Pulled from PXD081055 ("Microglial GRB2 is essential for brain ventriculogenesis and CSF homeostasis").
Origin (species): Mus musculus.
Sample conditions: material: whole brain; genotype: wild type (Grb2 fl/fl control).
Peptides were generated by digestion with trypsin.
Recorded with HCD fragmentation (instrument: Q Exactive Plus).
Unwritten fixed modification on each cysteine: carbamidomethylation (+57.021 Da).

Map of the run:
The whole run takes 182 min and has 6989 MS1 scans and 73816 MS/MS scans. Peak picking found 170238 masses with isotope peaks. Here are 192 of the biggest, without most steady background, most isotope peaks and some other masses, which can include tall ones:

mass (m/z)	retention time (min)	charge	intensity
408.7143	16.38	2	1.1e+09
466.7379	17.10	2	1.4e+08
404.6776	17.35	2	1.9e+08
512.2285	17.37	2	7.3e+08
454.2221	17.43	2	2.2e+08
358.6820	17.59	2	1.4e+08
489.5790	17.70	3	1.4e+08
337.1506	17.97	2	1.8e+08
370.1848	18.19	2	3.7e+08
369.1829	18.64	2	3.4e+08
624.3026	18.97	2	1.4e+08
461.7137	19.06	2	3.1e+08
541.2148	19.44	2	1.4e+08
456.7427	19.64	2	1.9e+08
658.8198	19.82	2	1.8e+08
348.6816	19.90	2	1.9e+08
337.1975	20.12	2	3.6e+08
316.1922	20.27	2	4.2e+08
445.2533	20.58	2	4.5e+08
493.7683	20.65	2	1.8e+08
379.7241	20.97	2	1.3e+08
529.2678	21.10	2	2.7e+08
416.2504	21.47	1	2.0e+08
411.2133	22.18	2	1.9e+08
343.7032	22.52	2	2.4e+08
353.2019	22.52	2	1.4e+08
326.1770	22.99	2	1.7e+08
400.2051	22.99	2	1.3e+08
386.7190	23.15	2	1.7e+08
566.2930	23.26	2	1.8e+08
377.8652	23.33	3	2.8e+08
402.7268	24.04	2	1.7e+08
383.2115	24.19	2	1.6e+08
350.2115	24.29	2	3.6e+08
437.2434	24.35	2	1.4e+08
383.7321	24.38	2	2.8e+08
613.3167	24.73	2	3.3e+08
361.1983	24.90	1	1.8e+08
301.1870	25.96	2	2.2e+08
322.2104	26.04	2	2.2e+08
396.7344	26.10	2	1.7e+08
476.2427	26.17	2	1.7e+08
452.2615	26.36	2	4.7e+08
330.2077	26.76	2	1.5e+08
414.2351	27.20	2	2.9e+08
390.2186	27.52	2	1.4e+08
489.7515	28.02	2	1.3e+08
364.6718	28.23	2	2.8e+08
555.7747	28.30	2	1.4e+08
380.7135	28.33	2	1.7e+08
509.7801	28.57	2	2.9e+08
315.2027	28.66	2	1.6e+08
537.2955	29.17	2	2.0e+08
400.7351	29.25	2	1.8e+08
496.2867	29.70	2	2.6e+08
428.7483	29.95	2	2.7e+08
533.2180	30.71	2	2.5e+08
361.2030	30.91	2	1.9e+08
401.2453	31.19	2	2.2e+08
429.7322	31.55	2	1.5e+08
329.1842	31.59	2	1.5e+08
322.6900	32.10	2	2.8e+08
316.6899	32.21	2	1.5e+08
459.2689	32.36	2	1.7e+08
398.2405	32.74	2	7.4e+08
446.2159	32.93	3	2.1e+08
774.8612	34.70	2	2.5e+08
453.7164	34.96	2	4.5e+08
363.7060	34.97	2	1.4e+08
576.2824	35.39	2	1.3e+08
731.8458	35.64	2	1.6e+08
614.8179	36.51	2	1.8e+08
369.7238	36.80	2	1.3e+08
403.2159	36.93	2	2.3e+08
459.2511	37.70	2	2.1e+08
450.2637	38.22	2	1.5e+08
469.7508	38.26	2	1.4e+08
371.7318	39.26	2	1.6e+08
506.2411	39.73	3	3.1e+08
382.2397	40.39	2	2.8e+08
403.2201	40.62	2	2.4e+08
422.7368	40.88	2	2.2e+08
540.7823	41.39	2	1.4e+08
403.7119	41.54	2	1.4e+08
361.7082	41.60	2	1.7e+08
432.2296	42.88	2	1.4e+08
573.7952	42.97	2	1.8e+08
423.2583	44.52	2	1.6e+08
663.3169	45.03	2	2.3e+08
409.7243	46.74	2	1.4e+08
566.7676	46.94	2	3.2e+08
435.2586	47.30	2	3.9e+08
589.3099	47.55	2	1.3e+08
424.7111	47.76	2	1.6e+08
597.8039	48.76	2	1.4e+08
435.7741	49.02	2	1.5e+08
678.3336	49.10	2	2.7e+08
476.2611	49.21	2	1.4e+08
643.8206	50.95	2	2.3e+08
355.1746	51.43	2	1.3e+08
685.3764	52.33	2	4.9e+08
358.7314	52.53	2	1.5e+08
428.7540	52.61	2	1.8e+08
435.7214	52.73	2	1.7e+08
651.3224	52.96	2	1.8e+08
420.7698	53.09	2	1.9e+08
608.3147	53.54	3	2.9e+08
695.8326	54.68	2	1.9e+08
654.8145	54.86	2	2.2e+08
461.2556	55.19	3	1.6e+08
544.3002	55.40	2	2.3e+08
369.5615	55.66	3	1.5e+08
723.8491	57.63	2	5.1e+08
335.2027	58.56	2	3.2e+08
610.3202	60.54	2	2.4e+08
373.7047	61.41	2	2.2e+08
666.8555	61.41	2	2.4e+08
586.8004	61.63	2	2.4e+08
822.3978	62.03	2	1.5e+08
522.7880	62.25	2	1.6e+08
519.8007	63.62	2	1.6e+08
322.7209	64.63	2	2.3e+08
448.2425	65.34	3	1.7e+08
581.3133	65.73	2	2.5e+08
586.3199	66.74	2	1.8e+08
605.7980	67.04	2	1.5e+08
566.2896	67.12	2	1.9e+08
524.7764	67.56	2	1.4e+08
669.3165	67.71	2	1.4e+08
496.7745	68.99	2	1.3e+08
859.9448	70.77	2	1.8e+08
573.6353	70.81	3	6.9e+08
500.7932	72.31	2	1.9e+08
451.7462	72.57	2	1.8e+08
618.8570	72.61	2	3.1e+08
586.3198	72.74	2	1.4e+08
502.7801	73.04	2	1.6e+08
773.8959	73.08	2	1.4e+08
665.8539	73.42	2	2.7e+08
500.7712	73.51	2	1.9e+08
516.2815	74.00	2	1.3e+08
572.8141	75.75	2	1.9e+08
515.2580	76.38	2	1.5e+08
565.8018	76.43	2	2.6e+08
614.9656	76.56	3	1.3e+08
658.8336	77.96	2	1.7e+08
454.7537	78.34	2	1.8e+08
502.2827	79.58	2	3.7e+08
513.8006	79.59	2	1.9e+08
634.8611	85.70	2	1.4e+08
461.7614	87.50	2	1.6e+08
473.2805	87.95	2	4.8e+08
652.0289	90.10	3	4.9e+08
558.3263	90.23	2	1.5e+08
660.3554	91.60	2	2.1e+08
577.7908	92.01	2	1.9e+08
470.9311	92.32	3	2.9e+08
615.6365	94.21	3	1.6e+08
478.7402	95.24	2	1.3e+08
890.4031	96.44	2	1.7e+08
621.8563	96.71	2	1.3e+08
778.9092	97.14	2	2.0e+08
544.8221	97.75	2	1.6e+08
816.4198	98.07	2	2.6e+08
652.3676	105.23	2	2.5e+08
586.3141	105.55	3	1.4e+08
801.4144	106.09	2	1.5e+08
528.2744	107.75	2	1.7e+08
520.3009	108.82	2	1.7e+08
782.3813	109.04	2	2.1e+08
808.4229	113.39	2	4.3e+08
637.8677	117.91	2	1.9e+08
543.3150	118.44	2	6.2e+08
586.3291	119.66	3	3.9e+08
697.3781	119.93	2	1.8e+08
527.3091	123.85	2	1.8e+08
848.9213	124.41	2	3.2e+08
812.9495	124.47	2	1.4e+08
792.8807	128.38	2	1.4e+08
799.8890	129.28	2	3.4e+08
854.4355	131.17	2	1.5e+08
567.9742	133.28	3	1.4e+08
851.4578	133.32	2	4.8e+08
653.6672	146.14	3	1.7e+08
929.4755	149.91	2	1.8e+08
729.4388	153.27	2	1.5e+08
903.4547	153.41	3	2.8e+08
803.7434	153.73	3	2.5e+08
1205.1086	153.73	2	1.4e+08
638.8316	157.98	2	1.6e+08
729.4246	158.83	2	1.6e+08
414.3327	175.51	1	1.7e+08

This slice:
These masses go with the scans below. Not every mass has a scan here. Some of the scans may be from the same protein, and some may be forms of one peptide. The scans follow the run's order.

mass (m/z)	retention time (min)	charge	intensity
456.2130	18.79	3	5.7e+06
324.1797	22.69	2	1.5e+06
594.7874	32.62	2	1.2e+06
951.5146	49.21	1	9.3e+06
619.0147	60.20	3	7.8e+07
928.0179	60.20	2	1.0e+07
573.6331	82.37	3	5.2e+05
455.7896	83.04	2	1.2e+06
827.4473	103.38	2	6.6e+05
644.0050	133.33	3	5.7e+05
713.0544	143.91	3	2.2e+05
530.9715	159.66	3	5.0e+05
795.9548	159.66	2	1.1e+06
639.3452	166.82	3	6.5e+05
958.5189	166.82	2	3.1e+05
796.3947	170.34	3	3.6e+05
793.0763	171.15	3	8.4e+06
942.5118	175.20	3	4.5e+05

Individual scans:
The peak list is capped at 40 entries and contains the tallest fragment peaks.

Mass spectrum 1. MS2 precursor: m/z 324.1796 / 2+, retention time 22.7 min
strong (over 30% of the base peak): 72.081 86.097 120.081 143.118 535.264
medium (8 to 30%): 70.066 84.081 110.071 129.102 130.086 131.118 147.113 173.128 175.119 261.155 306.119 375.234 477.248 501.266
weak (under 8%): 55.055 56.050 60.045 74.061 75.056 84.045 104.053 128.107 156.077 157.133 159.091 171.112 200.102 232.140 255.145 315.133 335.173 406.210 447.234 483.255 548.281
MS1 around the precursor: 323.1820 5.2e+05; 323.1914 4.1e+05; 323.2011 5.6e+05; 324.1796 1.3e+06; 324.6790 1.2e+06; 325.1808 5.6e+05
Identified fragments:
84.081  imm(K-NH3)
86.097  imm(L/I)
104.053  imm(M)
129.102  y_1-H2O
130.086  y_1-NH3
143.118  a_2
147.113  y_1
171.112  b_2
200.102  internal-AAG
335.173  y_3
406.210  y_4
477.248  y_5
Interpretation: GIAAGMK
Confidence in the match: 0.95
Protein: Ephrin type-B receptor 2 (Ephb2, P54763) (or a close relative)

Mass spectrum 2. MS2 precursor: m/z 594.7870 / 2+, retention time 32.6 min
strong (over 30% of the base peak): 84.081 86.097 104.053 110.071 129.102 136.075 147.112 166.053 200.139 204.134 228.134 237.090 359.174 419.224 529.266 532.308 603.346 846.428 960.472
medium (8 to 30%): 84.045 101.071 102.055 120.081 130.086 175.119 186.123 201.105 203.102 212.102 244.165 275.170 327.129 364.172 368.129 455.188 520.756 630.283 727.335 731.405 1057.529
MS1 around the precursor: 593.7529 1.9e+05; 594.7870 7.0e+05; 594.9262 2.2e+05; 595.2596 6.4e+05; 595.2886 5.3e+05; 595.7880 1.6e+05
Identified fragments:
84.045  imm(Q-NH3)
84.081  imm(K-NH3)
86.097  imm(L/I)
101.071  imm(Q)
104.053  imm(M)
129.102  y_1-H2O
130.086  y_1-NH3
147.112  y_1
186.123  y_2-H2O
201.105  a_2
204.134  y_2
212.102  internal-PN
275.170  y_3
327.129  internal-PND
419.224  y_5
455.188  internal-PNDQ
520.756  y_11-NH3(2+)
529.266  y_11(2+)
532.308  y_6
603.346  y_7
731.405  y_8
846.428  y_9
960.472  y_10
1057.529  y_11
Interpretation: MPNDQALGSAGK
Confidence in the match: 0.99
Protein: Neogenin (Neo1, P97798)

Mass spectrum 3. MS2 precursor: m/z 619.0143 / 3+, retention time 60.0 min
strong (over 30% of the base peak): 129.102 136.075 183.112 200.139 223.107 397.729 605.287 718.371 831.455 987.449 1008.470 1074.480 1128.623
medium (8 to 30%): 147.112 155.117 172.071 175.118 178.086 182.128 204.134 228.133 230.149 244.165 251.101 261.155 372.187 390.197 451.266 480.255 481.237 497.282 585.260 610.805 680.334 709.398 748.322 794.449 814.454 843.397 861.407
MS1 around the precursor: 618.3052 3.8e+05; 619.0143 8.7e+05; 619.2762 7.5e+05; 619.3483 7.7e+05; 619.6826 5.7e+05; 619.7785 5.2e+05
Identified fragments:
129.102  y_1-H2O
147.112  y_1
172.071  internal-GN
200.139  a_2
204.134  y_2
228.133  b_2
230.149  internal-TK
261.155  y_3
372.187  y_4-H2O
390.197  y_4
480.255  b_5-H2O
481.237  b_5-NH3
605.287  y_6
709.398  b_7-H2O
718.371  y_7
814.454  y_16(2+)
831.455  y_8
1128.623  y_11
Interpretation: QVGNVTKPTVIISQEGGK
Confidence in the match: 0.99
Protein: Fatty acid-binding protein, brain (Fabp7, P51880)
Probable second peptide in the scan: YSGSYNDYLR, 2+, precursor 619.28. Ions: y_1 175.118, b_2 251.101, y_3 451.266, y_5 680.334, y_6 843.397, y_8 987.449, y_9 1074.480

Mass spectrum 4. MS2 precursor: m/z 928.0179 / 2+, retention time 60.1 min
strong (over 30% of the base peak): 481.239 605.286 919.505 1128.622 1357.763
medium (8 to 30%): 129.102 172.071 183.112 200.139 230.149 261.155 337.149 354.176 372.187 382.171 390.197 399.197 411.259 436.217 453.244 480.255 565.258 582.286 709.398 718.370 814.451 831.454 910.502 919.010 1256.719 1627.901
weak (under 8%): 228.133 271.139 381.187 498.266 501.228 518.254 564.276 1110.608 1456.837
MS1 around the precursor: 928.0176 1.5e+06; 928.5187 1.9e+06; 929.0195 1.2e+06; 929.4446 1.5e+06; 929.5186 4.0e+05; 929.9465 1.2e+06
The same neutral mass as scan 3, at another charge and at about the same time. The peaks in common include that scan's b_2, y_3, y_4, y_6, y_7, y_8, y_11 and y_16(2+).
Identified fragments:
129.102  y_1-H2O
172.071  internal-GN
200.139  a_2
228.133  b_2
230.149  internal-TK
261.155  y_3
271.139  internal-VGN
372.187  y_4-H2O
381.187  b_4-H2O
382.171  b_4-NH3
390.197  y_4
399.197  b_4
411.259  internal-PTVI
480.255  b_5-H2O
481.239  b_5-NH3
498.266  b_5
501.228  y_5-NH3
518.254  y_5
582.286  b_6-NH3
605.286  y_6
709.398  b_7-H2O
718.370  y_7
814.451  y_16(2+)
831.454  y_8
919.010  p-H2O(2+)
919.505  p-NH3(2+)
1110.608  y_11-H2O
1128.622  y_11
1256.719  y_12
1357.763  y_13
1456.837  y_14
1627.901  y_16
Interpretation: QVGNVTKPTVIISQEGGK
Confidence in the match: 0.99
Protein: Fatty acid-binding protein, brain (Fabp7, P51880)

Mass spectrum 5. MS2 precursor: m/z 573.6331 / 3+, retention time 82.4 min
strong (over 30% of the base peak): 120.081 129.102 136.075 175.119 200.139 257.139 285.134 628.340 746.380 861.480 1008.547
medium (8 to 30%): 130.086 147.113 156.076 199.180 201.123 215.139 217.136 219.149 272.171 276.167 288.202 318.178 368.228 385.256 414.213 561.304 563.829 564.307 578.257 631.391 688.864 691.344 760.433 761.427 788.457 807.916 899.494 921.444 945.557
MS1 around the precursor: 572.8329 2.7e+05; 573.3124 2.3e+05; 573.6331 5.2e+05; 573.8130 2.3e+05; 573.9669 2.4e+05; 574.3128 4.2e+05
Identified fragments: none
Interpretation: no confident match

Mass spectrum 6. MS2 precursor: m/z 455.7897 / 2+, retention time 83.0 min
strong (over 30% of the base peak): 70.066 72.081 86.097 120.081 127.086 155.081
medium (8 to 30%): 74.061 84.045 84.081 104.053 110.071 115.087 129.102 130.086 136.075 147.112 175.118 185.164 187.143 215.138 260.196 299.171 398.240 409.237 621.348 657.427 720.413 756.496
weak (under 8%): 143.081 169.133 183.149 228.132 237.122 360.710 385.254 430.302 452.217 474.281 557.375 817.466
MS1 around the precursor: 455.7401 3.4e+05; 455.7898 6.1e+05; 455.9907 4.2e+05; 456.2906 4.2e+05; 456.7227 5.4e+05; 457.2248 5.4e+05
Identified fragments:
70.066  imm(P)
72.081  imm(V)
84.081  imm(K-NH3)
86.097  imm(L/I)
127.086  a_2
129.102  y_1-H2O
130.086  y_1-NH3
147.112  y_1
155.081  b_2
228.132  internal-NL
260.196  y_2
299.171  internal-NLA
398.240  internal-VNLA
430.302  y_4
657.427  y_6
756.496  y_7
Interpretation: GPVNLAVLK
Confidence in the match: 0.99
Protein: Glutamate receptor 1 (Gria1, P23818)

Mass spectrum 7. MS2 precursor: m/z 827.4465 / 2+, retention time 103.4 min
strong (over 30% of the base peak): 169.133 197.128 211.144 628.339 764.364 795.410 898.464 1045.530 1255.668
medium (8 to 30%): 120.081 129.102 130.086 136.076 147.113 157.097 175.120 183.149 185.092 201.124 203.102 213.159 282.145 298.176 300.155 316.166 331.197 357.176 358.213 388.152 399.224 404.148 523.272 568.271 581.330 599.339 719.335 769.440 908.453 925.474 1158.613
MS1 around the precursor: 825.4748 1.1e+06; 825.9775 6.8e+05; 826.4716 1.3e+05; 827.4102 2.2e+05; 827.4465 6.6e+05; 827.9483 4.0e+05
Identified fragments:
120.081  imm(F)
129.102  y_1-H2O
130.086  y_1-NH3
147.113  y_1
169.133  internal-PV-CO
183.149  internal-PL-CO
185.092  b_2-H2O
197.128  internal-PV
203.102  b_2
211.144  internal-PL
282.145  b_3-H2O
298.176  internal-TPV
300.155  b_3
331.197  y_3
357.176  internal-ENL
358.213  internal-PLF
399.224  b_4
523.272  y_9(2+)
568.271  internal-PNENL
628.339  y_11(2+)
898.464  y_8
1045.530  y_9
1158.613  y_10
1255.668  y_11
Interpretation: TTPVPLFPNENLPSK
Confidence in the match: 0.99
Protein: La-related protein 6 (Larp6, Q8BN59)

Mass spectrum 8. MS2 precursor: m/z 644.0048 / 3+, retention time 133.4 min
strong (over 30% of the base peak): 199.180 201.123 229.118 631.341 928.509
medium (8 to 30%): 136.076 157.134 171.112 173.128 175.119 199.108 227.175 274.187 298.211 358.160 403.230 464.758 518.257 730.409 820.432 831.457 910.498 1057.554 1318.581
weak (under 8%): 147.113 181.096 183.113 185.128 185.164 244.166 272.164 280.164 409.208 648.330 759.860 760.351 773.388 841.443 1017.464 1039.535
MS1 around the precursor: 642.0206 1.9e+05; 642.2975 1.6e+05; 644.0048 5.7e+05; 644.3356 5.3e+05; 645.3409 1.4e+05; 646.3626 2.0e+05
Identified fragments:
147.113  y_1
173.128  a_2
183.113  b_2-H2O
201.123  b_2
403.230  y_3
464.758  y_8(2+)
910.498  y_8-H2O
928.509  y_8
1039.535  y_9-NH3
Interpretation: VTLSQENTQDSLPLQQK picked at isotope +1
Confidence in the match: 0.70
Protein: Cell division control protein 6 homolog (Cdc6, O89033), if the peptide is right

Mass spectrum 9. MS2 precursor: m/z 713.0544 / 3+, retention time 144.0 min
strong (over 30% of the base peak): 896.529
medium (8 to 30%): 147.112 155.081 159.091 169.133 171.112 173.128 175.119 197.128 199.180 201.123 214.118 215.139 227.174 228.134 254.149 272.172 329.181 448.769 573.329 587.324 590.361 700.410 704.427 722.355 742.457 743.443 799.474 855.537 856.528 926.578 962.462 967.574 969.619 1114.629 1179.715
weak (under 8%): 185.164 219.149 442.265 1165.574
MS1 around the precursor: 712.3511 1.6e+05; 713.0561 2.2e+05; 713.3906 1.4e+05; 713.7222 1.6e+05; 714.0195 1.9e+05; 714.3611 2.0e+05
Identified fragments:
155.081  internal-GP
169.133  internal-PV-CO
171.112  internal-VA
173.128  a_2
175.119  y_1
197.128  internal-PV
201.123  b_2
228.134  internal-VQ
329.181  b_3
442.265  b_4
448.769  y_8(2+)
587.324  y_5
700.410  y_6
799.474  y_7
896.529  y_8
967.574  y_9
1114.629  y_10
Interpretation: TVQLYGPTYFAPVINQVAR
Confidence in the match: 0.99
Protein: Copine-9 (Cpne9, Q1RLL3)

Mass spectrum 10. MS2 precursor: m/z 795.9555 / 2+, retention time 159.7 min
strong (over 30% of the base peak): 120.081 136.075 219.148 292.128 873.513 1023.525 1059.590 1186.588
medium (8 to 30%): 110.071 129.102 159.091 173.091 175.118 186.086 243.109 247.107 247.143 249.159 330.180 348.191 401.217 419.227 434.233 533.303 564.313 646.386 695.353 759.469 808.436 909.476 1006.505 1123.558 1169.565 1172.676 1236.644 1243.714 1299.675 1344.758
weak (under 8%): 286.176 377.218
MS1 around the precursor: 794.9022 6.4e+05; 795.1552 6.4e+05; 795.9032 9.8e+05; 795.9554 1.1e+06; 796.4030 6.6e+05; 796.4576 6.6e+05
Identified fragments:
120.081  imm(F)
159.091  imm(W)
173.091  internal-TA
175.118  y_1
219.148  a_2
247.143  b_2
286.176  internal-TAI
330.180  b_3-H2O
348.191  b_3
401.217  b_4-H2O
419.227  b_4
434.233  y_4
533.303  y_5
646.386  y_6
759.469  y_7
873.513  y_8
1059.590  y_9
1172.676  y_10
1243.714  y_11
1344.758  y_12
Interpretation: FVTAIWNLLVTTGR
Confidence in the match: 0.99
Protein: Exportin-2 (Cse1l, Q9ERK4)

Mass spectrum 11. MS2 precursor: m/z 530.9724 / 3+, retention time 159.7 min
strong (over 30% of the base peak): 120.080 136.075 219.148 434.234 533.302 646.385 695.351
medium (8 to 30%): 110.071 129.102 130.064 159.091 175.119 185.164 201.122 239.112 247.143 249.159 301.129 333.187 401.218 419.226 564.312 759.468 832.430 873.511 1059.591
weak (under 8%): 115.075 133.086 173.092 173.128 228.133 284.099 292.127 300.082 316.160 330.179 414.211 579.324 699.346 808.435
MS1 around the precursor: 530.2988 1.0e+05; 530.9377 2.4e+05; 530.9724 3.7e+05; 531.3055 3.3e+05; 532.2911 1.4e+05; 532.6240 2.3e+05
The same neutral mass as scan 10, at another charge and at about the same time. The peaks in common include scan 10's b_4, y_1, y_4, y_5, y_6, y_7, y_8 and y_9.
Identified fragments:
120.080  imm(F)
159.091  imm(W)
173.092  internal-TA
173.128  internal-VT-CO
175.119  y_1
201.122  internal-VT
219.148  a_2
228.133  internal-NL
247.143  b_2
301.129  internal-WN
316.160  y_3-NH3
330.179  b_3-H2O
333.187  y_3
401.218  b_4-H2O
414.211  internal-IWN
419.226  b_4
434.234  y_4
533.302  y_5
646.385  y_6
759.468  y_7
832.430  b_7
873.511  y_8
1059.591  y_9
Interpretation: FVTAIWNLLVTTGR
Confidence in the match: 0.99
Protein: Exportin-2 (Cse1l, Q9ERK4)

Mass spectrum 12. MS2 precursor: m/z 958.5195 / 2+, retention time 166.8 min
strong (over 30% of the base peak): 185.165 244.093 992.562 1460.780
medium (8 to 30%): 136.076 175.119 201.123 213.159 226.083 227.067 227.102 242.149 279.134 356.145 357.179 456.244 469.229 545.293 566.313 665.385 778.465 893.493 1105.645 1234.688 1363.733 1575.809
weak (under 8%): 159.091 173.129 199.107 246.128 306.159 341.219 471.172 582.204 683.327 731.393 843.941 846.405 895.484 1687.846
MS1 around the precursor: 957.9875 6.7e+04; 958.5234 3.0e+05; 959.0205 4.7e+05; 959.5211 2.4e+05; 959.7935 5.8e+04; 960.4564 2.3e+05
Identified fragments:
175.119  y_1
185.165  a_2
199.107  internal-PE-CO
213.159  b_2
227.102  internal-PE
242.149  internal-LQ
244.093  internal-QD
306.159  y_2
341.219  b_3
356.145  internal-PEE
357.179  internal-LQD
456.244  b_4
469.229  internal-PEEI
471.172  internal-DPEE
566.313  y_4
665.385  y_5
683.327  internal-PEEIVD
778.465  y_6
893.493  y_7
992.562  y_8
1105.645  y_9
1234.688  y_10
1363.733  y_11
1460.780  y_12
1575.809  y_13
Interpretation: VLQDPEEIVDLVFLMR
Confidence in the match: 0.90
Protein: Neogenin (Neo1, P97798)

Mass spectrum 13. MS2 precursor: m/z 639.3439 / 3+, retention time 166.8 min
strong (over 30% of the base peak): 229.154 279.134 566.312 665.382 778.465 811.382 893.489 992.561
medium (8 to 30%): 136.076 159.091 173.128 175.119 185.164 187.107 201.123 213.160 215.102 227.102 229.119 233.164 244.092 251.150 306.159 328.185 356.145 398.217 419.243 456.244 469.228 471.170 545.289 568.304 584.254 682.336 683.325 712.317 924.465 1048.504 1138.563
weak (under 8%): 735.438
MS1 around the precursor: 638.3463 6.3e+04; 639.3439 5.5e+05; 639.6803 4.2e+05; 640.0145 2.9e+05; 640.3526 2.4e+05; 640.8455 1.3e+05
The same neutral mass as scan 12, at another charge and at about the same time. Shared peaks include scan 12's b_4, y_1, y_2, y_4, y_5, y_6, y_7 and y_8.
Identified fragments:
175.119  y_1
185.164  a_2
187.107  internal-VD-CO
201.123  internal-DL-CO
213.160  b_2
215.102  internal-VD
227.102  internal-PE
229.119  internal-DL
244.092  internal-QD
306.159  y_2
328.185  internal-IVD
356.145  internal-PEE
419.243  y_3
456.244  b_4
469.228  internal-PEEI
471.170  internal-DPEE
566.312  y_4
665.382  y_5
682.336  b_6
683.325  internal-PEEIVD
778.465  y_6
811.382  b_7
893.489  y_7
924.465  b_8
992.561  y_8
1138.563  b_10
Interpretation: VLQDPEEIVDLVFLMR
Confidence in the match: 0.99
Protein: Neogenin (Neo1, P97798)

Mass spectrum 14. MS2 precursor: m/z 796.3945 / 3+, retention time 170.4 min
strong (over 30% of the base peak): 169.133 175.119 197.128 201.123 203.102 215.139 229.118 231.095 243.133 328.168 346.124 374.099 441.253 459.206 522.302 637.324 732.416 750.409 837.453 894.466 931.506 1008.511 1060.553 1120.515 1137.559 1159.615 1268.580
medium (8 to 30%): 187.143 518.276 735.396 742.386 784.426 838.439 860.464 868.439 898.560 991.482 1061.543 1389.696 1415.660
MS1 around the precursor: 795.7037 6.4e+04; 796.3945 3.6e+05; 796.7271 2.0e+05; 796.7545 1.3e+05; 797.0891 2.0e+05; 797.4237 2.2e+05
Identified fragments:
169.133  internal-PV-CO
175.119  y_1
187.143  internal-IT-CO
197.128  internal-PV
201.123  internal-SL
203.102  internal-TE-CO
215.139  internal-IT
229.118  internal-LD
231.095  internal-TE
328.168  internal-PVM
441.253  internal-PVMI
522.302  y_4
637.324  y_5
732.416  y_6-H2O
750.409  y_6
837.453  y_7
894.466  y_8
991.482  y_9-NH3
1008.511  y_9
1120.515  y_10-NH3
1137.559  y_10
1268.580  y_11
1415.660  y_12
Interpretation: STPVMIITEFMENGSLDSFLR
Confidence in the match: 0.99
Protein: Ephrin type-B receptor 2 (Ephb2, P54763)

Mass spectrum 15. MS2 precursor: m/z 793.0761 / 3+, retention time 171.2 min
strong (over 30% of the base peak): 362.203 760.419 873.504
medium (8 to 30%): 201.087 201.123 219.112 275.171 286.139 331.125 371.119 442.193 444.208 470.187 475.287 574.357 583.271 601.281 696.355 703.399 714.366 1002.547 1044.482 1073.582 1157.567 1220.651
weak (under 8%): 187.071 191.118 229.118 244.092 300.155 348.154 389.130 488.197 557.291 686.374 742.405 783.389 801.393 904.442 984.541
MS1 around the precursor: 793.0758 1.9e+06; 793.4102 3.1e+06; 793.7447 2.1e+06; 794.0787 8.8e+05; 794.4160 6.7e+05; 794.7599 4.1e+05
Identified fragments:
187.071  internal-AD
191.118  internal-FA-CO
201.087  internal-AE
201.123  y_2-NH3
219.112  internal-FA
229.118  internal-DI
244.092  internal-GAD
275.171  y_3
286.139  internal-GEV
300.155  internal-ADI
331.125  internal-SGAD
348.154  internal-FAE
362.203  y_4
371.119  b_4-H2O
389.130  b_4
470.187  b_5-H2O
475.287  y_5
488.197  b_5
574.357  y_6
583.271  b_6-H2O
601.281  b_6
686.374  y_7-NH3
696.355  b_7-H2O
703.399  y_7
714.366  b_7
742.405  y_8-H2O
760.419  y_8
783.389  b_8-H2O
801.393  b_8
873.504  y_9
984.541  y_10-H2O
1002.547  y_10
1044.482  b_11
1073.582  y_11
1157.567  b_12
1220.651  y_12
Interpretation: ESGDVLLSGADIFAELGEVISGAK
Confidence in the match: 0.99
Protein: Ketimine reductase mu-crystallin (Crym, O54983)

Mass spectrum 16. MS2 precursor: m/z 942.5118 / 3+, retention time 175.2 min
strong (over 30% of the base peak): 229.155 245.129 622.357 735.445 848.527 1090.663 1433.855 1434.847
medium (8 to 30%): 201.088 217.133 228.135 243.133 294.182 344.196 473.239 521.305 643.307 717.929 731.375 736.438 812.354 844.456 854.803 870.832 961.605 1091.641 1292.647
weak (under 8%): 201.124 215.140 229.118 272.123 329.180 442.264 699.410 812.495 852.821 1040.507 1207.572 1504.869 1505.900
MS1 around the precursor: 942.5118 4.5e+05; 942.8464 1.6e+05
Identified fragments:
272.123  internal-AAE
294.182  y_2
329.180  internal-LTN
344.196  internal-PFV
442.264  internal-LLTN
473.239  internal-PFVE
521.305  y_4
622.357  y_5
699.410  internal-PFVEIL
735.445  y_6
848.527  y_7
961.605  y_8
1090.663  y_9
1207.572  b_12
1433.855  y_12
1434.847  y_12+i
1504.869  y_13
Interpretation: GSNNTTLFTAAEIAPFVEILLTNLFK picked at isotope +1
Confidence in the match: 0.90
Protein: Exportin-2 (Cse1l, Q9ERK4)

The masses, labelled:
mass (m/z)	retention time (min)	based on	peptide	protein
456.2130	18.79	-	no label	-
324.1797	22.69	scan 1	GIAAGMK	Ephb2 (or a close relative)
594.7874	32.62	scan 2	MPNDQALGSAGK	Neo1
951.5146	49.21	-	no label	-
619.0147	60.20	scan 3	QVGNVTKPTVIISQEGGK	Fabp7
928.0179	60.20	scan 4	QVGNVTKPTVIISQEGGK	Fabp7
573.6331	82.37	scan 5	no label	-
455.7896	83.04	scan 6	GPVNLAVLK	Gria1
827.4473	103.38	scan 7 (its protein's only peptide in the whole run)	TTPVPLFPNENLPSK	Larp6 (rests on one peptide)
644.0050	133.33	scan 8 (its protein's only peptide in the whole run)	VTLSQENTQDSLPLQQK picked at isotope +1 (uncertain)	Cdc6, if the peptide is right (rests on one peptide)
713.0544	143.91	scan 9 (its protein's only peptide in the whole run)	TVQLYGPTYFAPVINQVAR	Cpne9 (rests on one peptide)
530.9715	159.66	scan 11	FVTAIWNLLVTTGR	Cse1l
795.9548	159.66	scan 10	FVTAIWNLLVTTGR	Cse1l
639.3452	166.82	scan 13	VLQDPEEIVDLVFLMR	Neo1
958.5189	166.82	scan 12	VLQDPEEIVDLVFLMR	Neo1
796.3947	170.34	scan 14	STPVMIITEFMENGSLDSFLR	Ephb2
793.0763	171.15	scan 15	ESGDVLLSGADIFAELGEVISGAK	Crym
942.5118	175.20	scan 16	GSNNTTLFTAAEIAPFVEILLTNLFK picked at isotope +1	Cse1l

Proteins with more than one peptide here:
- Scans 1 and 14: 2 peptides of Ephrin type-B receptor 2 (Ephb2, P54763). These scans cover residues 692-712 and 729-735 of its 986 residues. 1 of the peptides could also come from a close relative.
- Scans 2, 12 and 13: 2 peptides of Neogenin (Neo1, P97798). These scans cover residues 250-265 and 1091-1102 of its 1492 residues.
- Scans 10, 11 and 16: 2 peptides of Exportin-2 (Cse1l, Q9ERK4). These scans cover residues 293-306 and 534-559 of its 971 residues.